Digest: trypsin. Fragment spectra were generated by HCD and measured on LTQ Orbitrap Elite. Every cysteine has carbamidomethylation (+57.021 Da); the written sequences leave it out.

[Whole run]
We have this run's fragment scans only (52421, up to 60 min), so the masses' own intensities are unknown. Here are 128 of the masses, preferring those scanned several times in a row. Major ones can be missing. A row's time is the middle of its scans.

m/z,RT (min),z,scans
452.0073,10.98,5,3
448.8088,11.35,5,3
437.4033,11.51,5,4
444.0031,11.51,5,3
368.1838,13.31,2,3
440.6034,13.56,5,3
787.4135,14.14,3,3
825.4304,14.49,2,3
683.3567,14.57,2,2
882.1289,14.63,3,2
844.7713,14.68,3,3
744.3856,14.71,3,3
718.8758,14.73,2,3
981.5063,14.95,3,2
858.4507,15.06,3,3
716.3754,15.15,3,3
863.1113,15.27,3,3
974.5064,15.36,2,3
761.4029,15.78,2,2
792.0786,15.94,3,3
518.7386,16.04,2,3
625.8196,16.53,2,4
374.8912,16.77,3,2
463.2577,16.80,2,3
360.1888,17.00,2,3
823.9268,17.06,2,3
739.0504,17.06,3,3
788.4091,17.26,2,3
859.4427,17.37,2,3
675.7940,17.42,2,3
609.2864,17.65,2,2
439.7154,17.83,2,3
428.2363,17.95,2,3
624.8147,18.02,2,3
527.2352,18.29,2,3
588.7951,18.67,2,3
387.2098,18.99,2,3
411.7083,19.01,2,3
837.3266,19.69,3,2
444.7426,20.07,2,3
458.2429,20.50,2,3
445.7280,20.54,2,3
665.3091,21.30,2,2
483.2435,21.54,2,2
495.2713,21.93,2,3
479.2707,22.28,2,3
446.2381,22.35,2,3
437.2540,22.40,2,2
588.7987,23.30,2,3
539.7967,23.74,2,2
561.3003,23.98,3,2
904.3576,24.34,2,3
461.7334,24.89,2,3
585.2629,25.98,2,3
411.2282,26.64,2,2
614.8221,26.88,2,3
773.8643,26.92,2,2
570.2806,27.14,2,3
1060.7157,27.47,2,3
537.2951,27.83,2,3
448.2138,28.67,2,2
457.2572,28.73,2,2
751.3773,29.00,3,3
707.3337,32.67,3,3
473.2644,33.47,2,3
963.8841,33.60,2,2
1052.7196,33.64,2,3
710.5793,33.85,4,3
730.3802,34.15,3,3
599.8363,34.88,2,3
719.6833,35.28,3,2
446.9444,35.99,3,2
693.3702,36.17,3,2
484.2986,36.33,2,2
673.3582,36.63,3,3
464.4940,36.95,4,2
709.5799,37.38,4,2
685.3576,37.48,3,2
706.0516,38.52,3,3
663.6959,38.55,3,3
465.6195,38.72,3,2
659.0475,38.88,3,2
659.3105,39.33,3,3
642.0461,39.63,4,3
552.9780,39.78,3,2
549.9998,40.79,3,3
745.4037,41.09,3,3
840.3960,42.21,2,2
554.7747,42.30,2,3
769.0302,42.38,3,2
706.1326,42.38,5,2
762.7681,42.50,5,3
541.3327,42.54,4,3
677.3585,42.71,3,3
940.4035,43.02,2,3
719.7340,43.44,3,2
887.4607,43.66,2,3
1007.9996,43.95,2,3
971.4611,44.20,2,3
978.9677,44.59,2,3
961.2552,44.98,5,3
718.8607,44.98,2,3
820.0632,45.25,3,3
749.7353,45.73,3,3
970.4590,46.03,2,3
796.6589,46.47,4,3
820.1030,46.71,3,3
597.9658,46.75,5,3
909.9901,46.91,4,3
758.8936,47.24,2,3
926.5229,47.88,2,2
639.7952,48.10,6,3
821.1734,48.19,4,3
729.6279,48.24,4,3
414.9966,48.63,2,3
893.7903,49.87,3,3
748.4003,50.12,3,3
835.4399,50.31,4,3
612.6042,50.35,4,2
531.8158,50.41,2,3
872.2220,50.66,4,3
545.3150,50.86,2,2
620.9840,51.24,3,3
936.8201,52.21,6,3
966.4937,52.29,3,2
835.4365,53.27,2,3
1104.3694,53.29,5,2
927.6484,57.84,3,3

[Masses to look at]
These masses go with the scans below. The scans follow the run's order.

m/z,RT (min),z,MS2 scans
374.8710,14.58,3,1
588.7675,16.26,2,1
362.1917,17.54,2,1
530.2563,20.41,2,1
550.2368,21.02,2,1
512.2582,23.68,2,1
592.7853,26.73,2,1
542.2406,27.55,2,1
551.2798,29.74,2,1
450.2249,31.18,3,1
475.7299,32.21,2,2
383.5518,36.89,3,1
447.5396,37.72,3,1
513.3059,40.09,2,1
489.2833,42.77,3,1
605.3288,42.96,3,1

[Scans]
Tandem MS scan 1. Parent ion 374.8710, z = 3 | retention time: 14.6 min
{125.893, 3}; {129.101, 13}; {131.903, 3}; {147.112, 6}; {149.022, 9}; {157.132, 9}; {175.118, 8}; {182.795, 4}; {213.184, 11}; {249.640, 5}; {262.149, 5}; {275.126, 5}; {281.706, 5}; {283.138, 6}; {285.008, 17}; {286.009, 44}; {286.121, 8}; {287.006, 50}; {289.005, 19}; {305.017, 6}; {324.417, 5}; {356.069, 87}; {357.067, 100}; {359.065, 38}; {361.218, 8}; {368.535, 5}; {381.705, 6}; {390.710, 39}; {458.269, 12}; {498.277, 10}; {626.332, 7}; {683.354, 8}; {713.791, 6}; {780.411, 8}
Annotated peaks: y1+ at 175.118, y4++ at 249.640, y2+ at 262.149, y3+ at 361.218, b7++ at 381.705, y7++ at 390.710, y4+ at 498.277, y5+ at 626.332, y6+ at 683.354, y7+ at 780.411
Interpretation: KVDPGQHVSR
Probability correct: 99%

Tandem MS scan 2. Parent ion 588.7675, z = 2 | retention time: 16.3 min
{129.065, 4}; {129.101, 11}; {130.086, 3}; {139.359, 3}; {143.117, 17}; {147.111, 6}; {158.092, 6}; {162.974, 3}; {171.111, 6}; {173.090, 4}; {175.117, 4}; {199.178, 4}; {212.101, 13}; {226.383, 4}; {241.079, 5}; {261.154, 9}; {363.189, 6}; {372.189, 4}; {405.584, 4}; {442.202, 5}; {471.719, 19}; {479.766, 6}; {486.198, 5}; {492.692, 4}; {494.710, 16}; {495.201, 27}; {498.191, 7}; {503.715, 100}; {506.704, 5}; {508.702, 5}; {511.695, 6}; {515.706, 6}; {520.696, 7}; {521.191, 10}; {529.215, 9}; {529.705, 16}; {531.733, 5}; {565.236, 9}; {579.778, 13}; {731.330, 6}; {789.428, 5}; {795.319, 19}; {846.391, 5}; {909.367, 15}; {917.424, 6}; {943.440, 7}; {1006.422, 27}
Annotated peaks: a2+ at 143.117, y1-NH3+ at 158.092, b2+ at 171.111, y1+ at 175.117, PN internal at 212.101, y8-H2O++ at 494.710, y8-NH3++ at 495.201, y8++ at 503.715, y4+ at 565.236, y6-CH4SO+ at 731.330, y6+ at 795.319, y7+ at 909.367, y8+ at 1006.422
Interpretation: AVPNTEQM(ox)DR
Probability correct: 98%

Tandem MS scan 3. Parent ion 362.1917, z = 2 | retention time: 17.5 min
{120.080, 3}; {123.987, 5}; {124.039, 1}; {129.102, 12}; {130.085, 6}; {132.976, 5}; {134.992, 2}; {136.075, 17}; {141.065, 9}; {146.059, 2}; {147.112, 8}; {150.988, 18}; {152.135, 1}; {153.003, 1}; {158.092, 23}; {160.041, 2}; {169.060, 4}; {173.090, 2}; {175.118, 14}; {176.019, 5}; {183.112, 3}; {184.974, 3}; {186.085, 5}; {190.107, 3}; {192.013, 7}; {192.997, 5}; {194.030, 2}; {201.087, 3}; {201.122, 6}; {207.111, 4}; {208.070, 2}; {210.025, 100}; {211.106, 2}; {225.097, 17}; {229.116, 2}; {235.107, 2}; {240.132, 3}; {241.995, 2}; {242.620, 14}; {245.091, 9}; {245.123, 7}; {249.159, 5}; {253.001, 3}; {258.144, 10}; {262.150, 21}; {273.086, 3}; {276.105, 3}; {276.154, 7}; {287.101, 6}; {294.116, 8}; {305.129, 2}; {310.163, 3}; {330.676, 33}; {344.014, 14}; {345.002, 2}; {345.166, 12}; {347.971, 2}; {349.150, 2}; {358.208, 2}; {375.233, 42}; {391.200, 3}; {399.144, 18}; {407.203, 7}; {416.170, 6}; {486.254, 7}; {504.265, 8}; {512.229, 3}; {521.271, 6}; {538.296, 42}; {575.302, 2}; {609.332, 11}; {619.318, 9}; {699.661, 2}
Annotated peaks: Y immonium at 136.075, a3+ at 158.092, y1+ at 175.118, b3+ at 186.085, b4+ at 349.150, y3-NH3+ at 358.208, y3+ at 375.233, y4-NH3+ at 521.271, y4+ at 538.296, y5+ at 609.332
Interpretation: GGAYSLR
Probability correct: 80%

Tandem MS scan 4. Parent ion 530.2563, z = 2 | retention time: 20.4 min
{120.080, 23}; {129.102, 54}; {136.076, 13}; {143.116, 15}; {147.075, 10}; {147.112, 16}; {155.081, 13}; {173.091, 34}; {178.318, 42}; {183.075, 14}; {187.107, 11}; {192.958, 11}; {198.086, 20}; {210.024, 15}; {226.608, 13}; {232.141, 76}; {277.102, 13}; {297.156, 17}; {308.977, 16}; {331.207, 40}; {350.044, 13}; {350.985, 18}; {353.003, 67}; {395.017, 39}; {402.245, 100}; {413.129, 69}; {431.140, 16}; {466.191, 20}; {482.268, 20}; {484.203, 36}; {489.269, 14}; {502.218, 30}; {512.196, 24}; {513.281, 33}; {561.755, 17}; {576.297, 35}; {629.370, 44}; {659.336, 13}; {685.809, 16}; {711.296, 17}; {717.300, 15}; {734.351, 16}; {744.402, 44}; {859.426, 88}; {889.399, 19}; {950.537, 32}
Annotated peaks: a2+ at 173.091, b2-H2O+ at 183.075, y2+ at 232.141, y3+ at 331.207, y4+ at 402.245, b4-H2O+ at 413.129, b4+ at 431.140, b5-H2O+ at 512.196, y5-NH3+ at 513.281, y6+ at 629.370, b7-H2O+ at 711.296, y7+ at 744.402, y8+ at 859.426
Interpretation: EADDVQAVGR
Probability correct: 99%

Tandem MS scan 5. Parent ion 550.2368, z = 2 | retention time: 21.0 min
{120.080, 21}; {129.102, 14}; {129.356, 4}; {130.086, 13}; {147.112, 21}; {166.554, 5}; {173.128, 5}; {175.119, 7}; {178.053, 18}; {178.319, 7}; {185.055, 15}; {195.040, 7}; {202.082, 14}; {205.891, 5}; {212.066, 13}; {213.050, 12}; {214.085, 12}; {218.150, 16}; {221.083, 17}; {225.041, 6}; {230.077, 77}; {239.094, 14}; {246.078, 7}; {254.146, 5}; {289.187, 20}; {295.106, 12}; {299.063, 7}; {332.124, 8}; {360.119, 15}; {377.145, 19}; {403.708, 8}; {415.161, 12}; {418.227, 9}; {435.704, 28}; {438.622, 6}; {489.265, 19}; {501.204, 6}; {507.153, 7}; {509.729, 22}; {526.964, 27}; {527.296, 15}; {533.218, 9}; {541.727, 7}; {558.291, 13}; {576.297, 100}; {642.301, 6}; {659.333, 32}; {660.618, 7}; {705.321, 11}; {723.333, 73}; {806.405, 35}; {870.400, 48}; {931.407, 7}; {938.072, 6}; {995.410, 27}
Annotated peaks: F immonium at 120.080, y1-H2O+ at 129.102, y1-NH3+ at 130.086, y1+ at 147.112, a2+ at 202.082, b2-H2O+ at 212.066, b2-NH3+ at 213.050, y2+ at 218.150, b2+ at 230.077, y3+ at 289.187, b3-NH3+ at 360.119, b3+ at 377.145, y8-CH4SO++ at 403.708, y4+ at 418.227, y8++ at 435.704, y5+ at 489.265, b4-NH3+ at 507.153, parent-NH3++ at 541.727, y6-H2O+ at 558.291, y6+ at 576.297, y7-CH4SO+ at 659.333, y7-H2O+ at 705.321, y7+ at 723.333, y8-CH4SO+ at 806.405, y8+ at 870.400
Interpretation: DNFM(ox)SAEAAK
Probability correct: 99%

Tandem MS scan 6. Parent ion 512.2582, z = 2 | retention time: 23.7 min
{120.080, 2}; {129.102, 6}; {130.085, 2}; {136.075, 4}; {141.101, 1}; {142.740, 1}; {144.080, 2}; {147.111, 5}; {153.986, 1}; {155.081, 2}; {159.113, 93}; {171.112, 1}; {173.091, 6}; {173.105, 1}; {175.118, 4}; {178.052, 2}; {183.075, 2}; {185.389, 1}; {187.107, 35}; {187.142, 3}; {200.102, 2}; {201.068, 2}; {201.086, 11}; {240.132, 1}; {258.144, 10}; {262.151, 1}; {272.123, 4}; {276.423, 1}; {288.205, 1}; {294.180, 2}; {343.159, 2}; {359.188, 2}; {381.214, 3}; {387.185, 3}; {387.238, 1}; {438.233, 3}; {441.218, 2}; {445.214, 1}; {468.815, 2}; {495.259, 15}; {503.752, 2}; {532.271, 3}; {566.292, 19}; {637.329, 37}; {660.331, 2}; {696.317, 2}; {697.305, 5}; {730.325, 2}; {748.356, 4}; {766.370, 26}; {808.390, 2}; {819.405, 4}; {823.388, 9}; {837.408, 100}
Annotated peaks: F immonium at 120.080, y1-H2O+ at 129.102, y1-NH3+ at 130.085, y1+ at 147.111, a2+ at 159.113, VA internal at 171.112, AE-CO internal at 173.091, AE-H2O internal at 183.075, b2+ at 187.107, AAG internal at 200.102, AE internal at 201.086, b3-H2O+ at 240.132, b3+ at 258.144, AEA internal at 272.123, y2+ at 294.180, AEAA internal at 343.159, y3+ at 381.214, b4+ at 387.185, y4+ at 438.233, y5+ at 495.259, y6+ at 566.292, y7+ at 637.329, y8-H2O+ at 748.356, y8+ at 766.370, y9-H2O+ at 819.405, y9+ at 837.408
Interpretation: SVAEAAGGSFK
Probability correct: 99%

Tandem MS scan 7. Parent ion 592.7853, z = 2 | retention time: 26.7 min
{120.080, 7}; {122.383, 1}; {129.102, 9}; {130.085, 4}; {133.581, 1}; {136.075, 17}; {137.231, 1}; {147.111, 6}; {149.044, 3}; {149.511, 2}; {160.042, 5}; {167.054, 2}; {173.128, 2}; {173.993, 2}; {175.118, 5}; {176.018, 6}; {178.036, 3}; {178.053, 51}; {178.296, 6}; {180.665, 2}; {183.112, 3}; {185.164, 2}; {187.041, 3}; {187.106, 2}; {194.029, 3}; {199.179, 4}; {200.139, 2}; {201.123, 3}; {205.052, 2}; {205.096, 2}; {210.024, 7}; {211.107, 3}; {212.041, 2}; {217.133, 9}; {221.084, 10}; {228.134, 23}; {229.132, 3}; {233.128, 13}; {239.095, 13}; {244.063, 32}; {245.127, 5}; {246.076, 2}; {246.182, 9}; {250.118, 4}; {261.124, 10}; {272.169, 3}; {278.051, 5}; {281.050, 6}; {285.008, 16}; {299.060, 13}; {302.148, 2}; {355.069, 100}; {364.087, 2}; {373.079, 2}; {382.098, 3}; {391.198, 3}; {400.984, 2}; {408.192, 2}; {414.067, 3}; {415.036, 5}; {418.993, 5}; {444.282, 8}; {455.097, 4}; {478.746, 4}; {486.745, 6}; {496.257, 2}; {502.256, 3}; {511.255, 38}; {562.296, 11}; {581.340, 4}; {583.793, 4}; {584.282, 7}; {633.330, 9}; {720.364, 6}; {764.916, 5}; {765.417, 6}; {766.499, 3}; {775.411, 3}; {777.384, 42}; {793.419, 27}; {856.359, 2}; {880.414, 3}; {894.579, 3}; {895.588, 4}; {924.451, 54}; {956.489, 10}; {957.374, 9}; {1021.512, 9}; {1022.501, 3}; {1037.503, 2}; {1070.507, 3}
Annotated peaks: F immonium at 120.080, Y immonium at 136.075, y1+ at 175.118, a2+ at 233.128, b2+ at 261.124, PFG internal at 302.148, b3+ at 408.192, y10-H2O++ at 502.256, y10++ at 511.255, y5+ at 562.296, y6+ at 633.330, y7+ at 720.364, y8+ at 777.384, y9+ at 924.451, y10+ at 1021.512
Interpretation: YPFGSASAQTR
Probability correct: 99%

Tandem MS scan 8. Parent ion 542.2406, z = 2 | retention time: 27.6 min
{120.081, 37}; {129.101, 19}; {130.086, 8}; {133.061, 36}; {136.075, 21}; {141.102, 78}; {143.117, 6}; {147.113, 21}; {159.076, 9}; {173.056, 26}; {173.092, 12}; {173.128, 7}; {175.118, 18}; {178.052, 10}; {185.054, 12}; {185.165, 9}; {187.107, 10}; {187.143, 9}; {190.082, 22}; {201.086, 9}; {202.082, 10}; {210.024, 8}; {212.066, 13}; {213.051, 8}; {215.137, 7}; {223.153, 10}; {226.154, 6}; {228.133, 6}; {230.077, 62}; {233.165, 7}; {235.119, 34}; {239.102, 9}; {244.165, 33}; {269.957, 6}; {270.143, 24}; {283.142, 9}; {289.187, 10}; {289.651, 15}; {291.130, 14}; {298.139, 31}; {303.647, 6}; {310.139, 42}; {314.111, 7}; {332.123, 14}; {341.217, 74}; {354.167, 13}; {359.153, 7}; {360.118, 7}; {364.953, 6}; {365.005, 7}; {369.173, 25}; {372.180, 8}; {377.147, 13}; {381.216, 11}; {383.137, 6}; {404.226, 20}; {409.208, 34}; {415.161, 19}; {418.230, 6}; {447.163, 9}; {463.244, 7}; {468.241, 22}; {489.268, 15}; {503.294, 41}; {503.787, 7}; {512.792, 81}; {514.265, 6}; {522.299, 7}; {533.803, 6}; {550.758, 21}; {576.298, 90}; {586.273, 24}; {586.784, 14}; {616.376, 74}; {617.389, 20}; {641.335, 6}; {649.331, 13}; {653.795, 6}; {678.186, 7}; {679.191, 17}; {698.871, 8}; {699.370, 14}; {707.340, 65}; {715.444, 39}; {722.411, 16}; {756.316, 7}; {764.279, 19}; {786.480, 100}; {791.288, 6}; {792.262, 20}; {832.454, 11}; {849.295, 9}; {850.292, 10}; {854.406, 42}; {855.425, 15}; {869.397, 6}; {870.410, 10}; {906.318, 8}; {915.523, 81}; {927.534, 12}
Relative to scan 5, the neutral mass is about 15.99 Da lighter. Shared peaks include scan 5's b2+, b3+, y1+, y3+, y4+, y5+ and y6+. Shifted by that mass: that scan's y7+ to 707.340, y8+ to 854.406.
Annotated peaks: F immonium at 120.081, y1-H2O+ at 129.101, y1-NH3+ at 130.086, y1+ at 147.113, a2+ at 202.082, b2-H2O+ at 212.066, b2-NH3+ at 213.051, b2+ at 230.077, y3+ at 289.187, b3-NH3+ at 360.118, b3+ at 377.147, y4+ at 418.230, y5+ at 489.268, y6+ at 576.298, y7+ at 707.340, y8+ at 854.406
Interpretation: DNFMSAEAAK
Probability correct: 99%

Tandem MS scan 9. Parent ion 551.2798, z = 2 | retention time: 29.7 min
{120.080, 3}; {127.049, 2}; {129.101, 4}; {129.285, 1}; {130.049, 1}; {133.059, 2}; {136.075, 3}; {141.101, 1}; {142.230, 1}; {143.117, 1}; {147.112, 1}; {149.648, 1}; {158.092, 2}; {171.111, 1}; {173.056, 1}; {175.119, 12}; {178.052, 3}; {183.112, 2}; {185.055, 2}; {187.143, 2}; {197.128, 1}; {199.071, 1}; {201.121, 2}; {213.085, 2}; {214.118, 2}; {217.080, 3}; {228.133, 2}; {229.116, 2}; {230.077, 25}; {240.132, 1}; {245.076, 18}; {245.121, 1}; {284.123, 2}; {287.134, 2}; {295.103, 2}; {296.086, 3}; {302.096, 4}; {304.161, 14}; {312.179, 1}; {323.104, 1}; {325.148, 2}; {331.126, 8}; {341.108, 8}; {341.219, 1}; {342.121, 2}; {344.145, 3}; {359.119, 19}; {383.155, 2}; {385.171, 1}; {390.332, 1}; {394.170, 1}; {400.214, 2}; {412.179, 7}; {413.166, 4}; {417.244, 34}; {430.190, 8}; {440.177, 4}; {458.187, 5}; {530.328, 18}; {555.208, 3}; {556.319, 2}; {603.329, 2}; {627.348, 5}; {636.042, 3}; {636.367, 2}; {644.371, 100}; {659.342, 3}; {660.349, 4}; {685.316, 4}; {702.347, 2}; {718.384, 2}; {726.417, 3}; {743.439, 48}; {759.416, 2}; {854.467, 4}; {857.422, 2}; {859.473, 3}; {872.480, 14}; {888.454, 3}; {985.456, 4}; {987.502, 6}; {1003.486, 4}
Annotated peaks: y1-NH3+ at 158.092, GD internal at 173.056, y1+ at 175.119, EV-CO internal at 201.121, VN internal at 214.118, DE-CO internal at 217.080, NI internal at 228.133, EV internal at 229.116, b3+ at 230.077, DE internal at 245.076, y2-NH3+ at 287.134, GDE internal at 302.096, y2+ at 304.161, a4+ at 331.126, b4-H2O+ at 341.108, NII internal at 341.219, DEV internal at 344.145, b4+ at 359.119, y3-NH3+ at 400.214, y3+ at 417.244, a5+ at 430.190, b5-H2O+ at 440.177, b5+ at 458.187, y4+ at 530.328, b6-NH3+ at 555.208, y5-NH3+ at 627.348, y5+ at 644.371, b7+ at 685.316, y6-NH3+ at 726.417, y6+ at 743.439, y7-H2O+ at 854.467, y7+ at 872.480, y8+ at 987.502
Interpretation: GGDEVNIIER
Probability correct: 99%

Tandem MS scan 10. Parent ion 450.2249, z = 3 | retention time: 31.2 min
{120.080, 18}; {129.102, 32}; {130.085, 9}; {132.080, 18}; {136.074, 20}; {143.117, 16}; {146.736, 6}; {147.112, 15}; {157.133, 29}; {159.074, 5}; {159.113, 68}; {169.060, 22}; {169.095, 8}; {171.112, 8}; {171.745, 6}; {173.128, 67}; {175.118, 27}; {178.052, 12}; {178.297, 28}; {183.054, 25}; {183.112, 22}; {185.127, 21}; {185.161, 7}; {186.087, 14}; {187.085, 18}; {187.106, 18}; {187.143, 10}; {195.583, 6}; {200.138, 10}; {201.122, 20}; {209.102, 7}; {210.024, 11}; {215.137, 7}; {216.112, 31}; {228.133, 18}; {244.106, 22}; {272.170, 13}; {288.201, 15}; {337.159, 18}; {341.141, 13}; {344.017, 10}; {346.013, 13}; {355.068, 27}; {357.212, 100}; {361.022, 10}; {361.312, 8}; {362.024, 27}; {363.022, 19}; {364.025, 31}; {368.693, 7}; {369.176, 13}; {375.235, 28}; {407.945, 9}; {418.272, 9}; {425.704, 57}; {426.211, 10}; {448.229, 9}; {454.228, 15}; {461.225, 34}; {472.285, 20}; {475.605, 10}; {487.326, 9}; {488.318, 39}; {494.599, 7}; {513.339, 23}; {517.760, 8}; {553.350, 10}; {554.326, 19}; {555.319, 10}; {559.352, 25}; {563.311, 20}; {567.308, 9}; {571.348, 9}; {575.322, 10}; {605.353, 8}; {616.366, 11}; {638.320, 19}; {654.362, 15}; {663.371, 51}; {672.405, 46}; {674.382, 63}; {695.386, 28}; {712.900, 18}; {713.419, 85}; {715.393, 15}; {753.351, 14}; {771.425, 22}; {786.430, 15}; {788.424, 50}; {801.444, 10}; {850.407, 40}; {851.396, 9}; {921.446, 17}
Annotated peaks: Y immonium at 136.074, y1+ at 175.118, a2+ at 216.112, b2+ at 244.106, y7++ at 425.704, y8++ at 461.225, y9++ at 517.760, y5+ at 638.320, y6+ at 753.351, y7+ at 850.407, y8+ at 921.446
Interpretation: GWAIAPDGDKYR
Probability correct: 90%

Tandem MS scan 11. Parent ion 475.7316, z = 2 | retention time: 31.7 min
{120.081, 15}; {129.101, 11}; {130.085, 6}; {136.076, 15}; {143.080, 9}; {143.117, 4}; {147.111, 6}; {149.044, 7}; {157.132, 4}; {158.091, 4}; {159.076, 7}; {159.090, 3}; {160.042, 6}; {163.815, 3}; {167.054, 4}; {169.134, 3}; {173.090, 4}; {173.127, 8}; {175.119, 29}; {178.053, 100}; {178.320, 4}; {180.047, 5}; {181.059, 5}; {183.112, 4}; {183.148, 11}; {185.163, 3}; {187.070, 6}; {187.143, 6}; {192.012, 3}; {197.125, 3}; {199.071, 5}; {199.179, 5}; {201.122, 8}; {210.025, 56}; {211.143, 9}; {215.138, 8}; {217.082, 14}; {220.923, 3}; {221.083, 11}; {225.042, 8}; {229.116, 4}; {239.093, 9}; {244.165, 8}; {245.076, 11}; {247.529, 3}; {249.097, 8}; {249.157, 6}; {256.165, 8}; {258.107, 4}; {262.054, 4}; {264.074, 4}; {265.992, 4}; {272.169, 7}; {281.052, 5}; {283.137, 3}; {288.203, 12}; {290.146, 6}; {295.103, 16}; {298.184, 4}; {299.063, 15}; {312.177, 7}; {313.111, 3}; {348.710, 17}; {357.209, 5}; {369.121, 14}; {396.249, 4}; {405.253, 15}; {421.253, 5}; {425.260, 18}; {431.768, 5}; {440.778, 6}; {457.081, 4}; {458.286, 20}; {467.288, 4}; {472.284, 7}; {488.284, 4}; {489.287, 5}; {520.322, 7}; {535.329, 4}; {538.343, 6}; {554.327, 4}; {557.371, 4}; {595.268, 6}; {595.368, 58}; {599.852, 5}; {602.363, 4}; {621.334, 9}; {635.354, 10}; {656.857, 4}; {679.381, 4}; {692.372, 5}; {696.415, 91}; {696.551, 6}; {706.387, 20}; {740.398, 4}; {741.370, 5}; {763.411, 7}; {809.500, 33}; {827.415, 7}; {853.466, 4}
Annotated peaks: F immonium at 120.081, y1-NH3+ at 158.091, y1+ at 175.119, a2+ at 217.082, b2+ at 245.076, y3+ at 421.253, y4+ at 520.322, y5+ at 635.354, y6+ at 706.387
Interpretation: DEADVFVR
Probability correct: 90%

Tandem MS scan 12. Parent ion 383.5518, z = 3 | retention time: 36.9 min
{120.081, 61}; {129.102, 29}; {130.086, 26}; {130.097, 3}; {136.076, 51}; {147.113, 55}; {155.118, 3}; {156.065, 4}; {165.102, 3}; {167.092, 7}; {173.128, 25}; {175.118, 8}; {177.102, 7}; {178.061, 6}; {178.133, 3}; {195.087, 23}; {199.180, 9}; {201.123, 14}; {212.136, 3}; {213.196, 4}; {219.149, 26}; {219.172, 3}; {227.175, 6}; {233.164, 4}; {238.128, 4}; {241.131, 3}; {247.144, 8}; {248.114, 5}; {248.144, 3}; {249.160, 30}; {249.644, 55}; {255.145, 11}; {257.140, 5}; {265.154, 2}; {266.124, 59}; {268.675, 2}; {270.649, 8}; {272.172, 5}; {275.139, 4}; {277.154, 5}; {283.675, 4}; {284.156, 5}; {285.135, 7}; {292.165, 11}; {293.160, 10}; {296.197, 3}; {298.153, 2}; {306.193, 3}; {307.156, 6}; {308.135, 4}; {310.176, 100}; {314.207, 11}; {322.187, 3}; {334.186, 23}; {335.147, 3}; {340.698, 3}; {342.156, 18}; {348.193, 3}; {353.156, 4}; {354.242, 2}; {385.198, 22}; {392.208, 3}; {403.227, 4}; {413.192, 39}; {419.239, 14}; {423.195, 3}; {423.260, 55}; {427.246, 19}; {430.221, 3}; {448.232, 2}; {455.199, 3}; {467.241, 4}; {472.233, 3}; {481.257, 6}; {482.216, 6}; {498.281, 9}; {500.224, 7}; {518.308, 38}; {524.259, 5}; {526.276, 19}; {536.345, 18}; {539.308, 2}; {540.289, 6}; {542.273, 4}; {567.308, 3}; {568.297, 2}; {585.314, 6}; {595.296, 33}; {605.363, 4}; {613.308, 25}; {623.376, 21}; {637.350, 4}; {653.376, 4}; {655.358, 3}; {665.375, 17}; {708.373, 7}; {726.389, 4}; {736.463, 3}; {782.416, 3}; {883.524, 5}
Annotated peaks: F immonium at 120.081, y1-H2O+ at 129.102, y1-NH3+ at 130.086, Y immonium at 136.076, y1+ at 147.113, GH-CO internal at 167.092, IS-CO internal at 173.128, GH internal at 195.087, LL-CO internal at 199.180, IS internal at 201.123, y3++ at 212.136, LL internal at 227.175, a3+ at 238.128, b3-H2O+ at 248.114, LY-CO internal at 249.160, HF-CO internal at 257.140, b3+ at 266.124, y4++ at 268.675, LY internal at 277.154, HF internal at 285.135, y2-H2O+ at 292.165, ISL-H2O internal at 296.197, b6-H2O++ at 298.153, b6++ at 307.156, y2+ at 310.176, ISL internal at 314.207, GHF internal at 342.156, FIS internal at 348.193, a4+ at 385.198, b4+ at 413.192, y3+ at 423.260, a5+ at 498.281, b5+ at 526.276, y4+ at 536.345, y9++ at 539.308, a6+ at 585.314, b6-H2O+ at 595.296, y5-H2O+ at 605.363, b6+ at 613.308, y5+ at 623.376, b7+ at 726.389, y6+ at 736.463, y7+ at 883.524
Interpretation: AGHFISLLYK
Probability correct: 99%

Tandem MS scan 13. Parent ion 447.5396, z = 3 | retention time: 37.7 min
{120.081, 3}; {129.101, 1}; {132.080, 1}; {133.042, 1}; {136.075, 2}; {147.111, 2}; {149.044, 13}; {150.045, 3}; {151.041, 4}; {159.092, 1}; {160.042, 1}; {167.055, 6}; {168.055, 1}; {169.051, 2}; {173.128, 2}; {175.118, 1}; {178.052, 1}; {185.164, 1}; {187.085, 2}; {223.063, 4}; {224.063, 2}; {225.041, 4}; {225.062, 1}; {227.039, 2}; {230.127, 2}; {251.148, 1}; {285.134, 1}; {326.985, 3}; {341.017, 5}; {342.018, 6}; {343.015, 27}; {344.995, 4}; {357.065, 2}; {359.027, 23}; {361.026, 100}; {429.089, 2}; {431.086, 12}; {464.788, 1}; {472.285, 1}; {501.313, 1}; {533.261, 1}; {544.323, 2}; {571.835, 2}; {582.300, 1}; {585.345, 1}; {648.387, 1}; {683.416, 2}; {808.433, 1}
Annotated peaks: F immonium at 120.081, y1-H2O+ at 129.101, C(cam) immonium at 133.042, Y immonium at 136.075, y1+ at 147.111, W immonium at 159.092, a2+ at 230.127, y4+ at 544.323, y6+ at 808.433
Interpretation: AWCDTYFHIK
Probability correct: 90%

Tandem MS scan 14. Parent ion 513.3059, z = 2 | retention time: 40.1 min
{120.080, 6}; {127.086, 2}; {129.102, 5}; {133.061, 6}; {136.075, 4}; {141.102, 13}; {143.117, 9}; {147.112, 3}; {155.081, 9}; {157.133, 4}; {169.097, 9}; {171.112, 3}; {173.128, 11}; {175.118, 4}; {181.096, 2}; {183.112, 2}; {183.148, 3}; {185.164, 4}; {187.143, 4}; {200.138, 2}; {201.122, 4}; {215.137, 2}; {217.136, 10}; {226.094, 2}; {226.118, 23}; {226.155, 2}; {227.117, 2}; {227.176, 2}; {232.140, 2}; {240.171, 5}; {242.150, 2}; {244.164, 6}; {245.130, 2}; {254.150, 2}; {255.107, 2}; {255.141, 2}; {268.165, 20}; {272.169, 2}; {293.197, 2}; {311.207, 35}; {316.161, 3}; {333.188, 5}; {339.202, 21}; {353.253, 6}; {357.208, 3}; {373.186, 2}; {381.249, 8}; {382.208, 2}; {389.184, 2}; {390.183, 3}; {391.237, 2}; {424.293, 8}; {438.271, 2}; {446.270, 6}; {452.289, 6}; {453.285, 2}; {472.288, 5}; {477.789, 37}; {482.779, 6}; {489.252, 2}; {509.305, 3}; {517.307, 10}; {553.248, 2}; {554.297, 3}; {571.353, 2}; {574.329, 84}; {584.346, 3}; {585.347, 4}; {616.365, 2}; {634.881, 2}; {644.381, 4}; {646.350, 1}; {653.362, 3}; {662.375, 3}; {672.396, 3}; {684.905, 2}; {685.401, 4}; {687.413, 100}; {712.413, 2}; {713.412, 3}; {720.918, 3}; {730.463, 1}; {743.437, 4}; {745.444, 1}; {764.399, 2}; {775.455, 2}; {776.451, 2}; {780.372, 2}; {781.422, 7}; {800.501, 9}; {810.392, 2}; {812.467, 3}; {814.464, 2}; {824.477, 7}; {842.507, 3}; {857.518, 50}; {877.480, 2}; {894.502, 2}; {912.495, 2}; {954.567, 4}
Annotated peaks: PG-CO internal at 127.086, a2+ at 141.102, GI-CO internal at 143.117, PG internal at 155.081, b2+ at 169.097, GI internal at 171.112, y1+ at 175.118, IT-CO internal at 187.143, IT internal at 215.137, b3+ at 226.118, II internal at 227.176, y2+ at 232.140, IGA internal at 242.150, PGI internal at 268.165, a4+ at 311.207, y3-NH3+ at 316.161, y3+ at 333.188, b4+ at 339.202, PGII internal at 381.249, a5+ at 424.293, PGIIG internal at 438.271, y4+ at 446.270, b5+ at 452.289, y10++ at 477.789, b6+ at 509.305, y5+ at 517.307, y6+ at 574.329, y7+ at 687.413, y8+ at 800.501, y9+ at 857.518, y10+ at 954.567
Interpretation: APGIIGAITGR
Probability correct: 99%

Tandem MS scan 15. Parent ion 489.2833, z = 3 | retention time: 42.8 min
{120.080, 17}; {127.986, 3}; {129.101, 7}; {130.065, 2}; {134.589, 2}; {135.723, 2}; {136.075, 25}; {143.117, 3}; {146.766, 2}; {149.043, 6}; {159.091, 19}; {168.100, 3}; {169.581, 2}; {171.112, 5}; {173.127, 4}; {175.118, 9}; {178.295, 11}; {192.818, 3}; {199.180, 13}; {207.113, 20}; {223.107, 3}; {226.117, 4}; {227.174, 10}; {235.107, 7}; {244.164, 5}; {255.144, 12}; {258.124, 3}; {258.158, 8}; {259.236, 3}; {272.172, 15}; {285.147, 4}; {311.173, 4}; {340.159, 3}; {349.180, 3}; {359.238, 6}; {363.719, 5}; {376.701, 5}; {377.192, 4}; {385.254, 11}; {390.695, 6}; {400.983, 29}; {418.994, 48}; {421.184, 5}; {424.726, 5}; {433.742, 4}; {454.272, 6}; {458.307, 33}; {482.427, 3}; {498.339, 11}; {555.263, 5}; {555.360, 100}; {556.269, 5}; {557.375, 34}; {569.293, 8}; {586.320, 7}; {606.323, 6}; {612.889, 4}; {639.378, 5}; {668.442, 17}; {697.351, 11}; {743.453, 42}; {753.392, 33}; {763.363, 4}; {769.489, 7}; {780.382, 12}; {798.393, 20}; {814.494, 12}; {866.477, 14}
Annotated peaks: y1+ at 175.118, b2-H2O+ at 226.117, y2-NH3+ at 255.144, y2+ at 272.172, b5++ at 285.147, b6++ at 349.180, y3+ at 385.254, b7-H2O++ at 390.695, b4+ at 454.272, y4+ at 498.339, y5+ at 555.360, b5+ at 569.293, y6+ at 668.442, b6+ at 697.351, y7+ at 769.489, b7-H2O+ at 780.382, b7+ at 798.393
Interpretation: KDPLDQTIGLIPR
Probability correct: 99%

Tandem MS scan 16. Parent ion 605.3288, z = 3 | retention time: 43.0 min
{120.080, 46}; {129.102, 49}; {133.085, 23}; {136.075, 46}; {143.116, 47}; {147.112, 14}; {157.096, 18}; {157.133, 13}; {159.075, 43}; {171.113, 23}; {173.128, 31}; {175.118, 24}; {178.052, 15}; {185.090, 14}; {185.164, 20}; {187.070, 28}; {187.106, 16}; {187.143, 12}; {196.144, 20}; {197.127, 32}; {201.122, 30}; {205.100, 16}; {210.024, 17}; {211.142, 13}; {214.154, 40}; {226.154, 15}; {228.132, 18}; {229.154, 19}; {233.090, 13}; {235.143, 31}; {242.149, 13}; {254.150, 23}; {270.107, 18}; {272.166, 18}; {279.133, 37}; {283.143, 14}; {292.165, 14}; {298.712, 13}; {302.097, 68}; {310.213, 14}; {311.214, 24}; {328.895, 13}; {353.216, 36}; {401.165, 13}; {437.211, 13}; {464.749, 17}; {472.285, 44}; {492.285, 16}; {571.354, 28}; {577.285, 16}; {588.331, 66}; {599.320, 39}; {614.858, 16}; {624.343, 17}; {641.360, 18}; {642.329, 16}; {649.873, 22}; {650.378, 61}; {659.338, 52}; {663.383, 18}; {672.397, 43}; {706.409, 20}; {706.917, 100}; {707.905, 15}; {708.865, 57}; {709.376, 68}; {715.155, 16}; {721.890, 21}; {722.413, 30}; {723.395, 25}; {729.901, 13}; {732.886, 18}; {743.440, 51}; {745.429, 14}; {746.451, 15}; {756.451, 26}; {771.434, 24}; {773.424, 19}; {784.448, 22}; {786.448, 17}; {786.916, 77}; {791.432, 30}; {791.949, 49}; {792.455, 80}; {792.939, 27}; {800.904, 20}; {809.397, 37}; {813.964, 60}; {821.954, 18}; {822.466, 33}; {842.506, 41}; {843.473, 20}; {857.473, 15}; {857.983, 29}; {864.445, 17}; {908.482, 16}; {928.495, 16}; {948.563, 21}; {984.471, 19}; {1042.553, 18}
Annotated peaks: F immonium at 120.080, y1+ at 175.118, a2+ at 214.154, b2+ at 242.149, y3+ at 437.211, y7++ at 464.749, y9-NH3++ at 577.285, parent-H2O+++ at 599.320, b11-NH3++ at 624.343, y10++ at 659.338, y5+ at 663.383, y11++ at 708.865, y6-H2O+ at 773.424, y13++ at 786.916, y6+ at 791.432, y14++ at 843.473, y7+ at 928.495, y8+ at 1042.553
Interpretation: QIGVVFQNHQLLFDR
Probability correct: 99%

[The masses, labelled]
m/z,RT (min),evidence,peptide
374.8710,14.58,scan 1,KVDPGQHVSR
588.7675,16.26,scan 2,AVPNTEQM(ox)DR
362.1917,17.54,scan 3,GGAYSLR (uncertain)
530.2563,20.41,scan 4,EADDVQAVGR
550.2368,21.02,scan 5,DNFM(ox)SAEAAK
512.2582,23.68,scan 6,SVAEAAGGSFK
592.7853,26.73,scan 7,YPFGSASAQTR
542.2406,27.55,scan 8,DNFMSAEAAK
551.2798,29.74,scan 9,GGDEVNIIER
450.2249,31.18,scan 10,GWAIAPDGDKYR
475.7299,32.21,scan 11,DEADVFVR
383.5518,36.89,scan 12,AGHFISLLYK
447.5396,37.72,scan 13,AWCDTYFHIK
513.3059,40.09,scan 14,APGIIGAITGR
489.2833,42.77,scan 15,KDPLDQTIGLIPR
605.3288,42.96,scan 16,QIGVVFQNHQLLFDR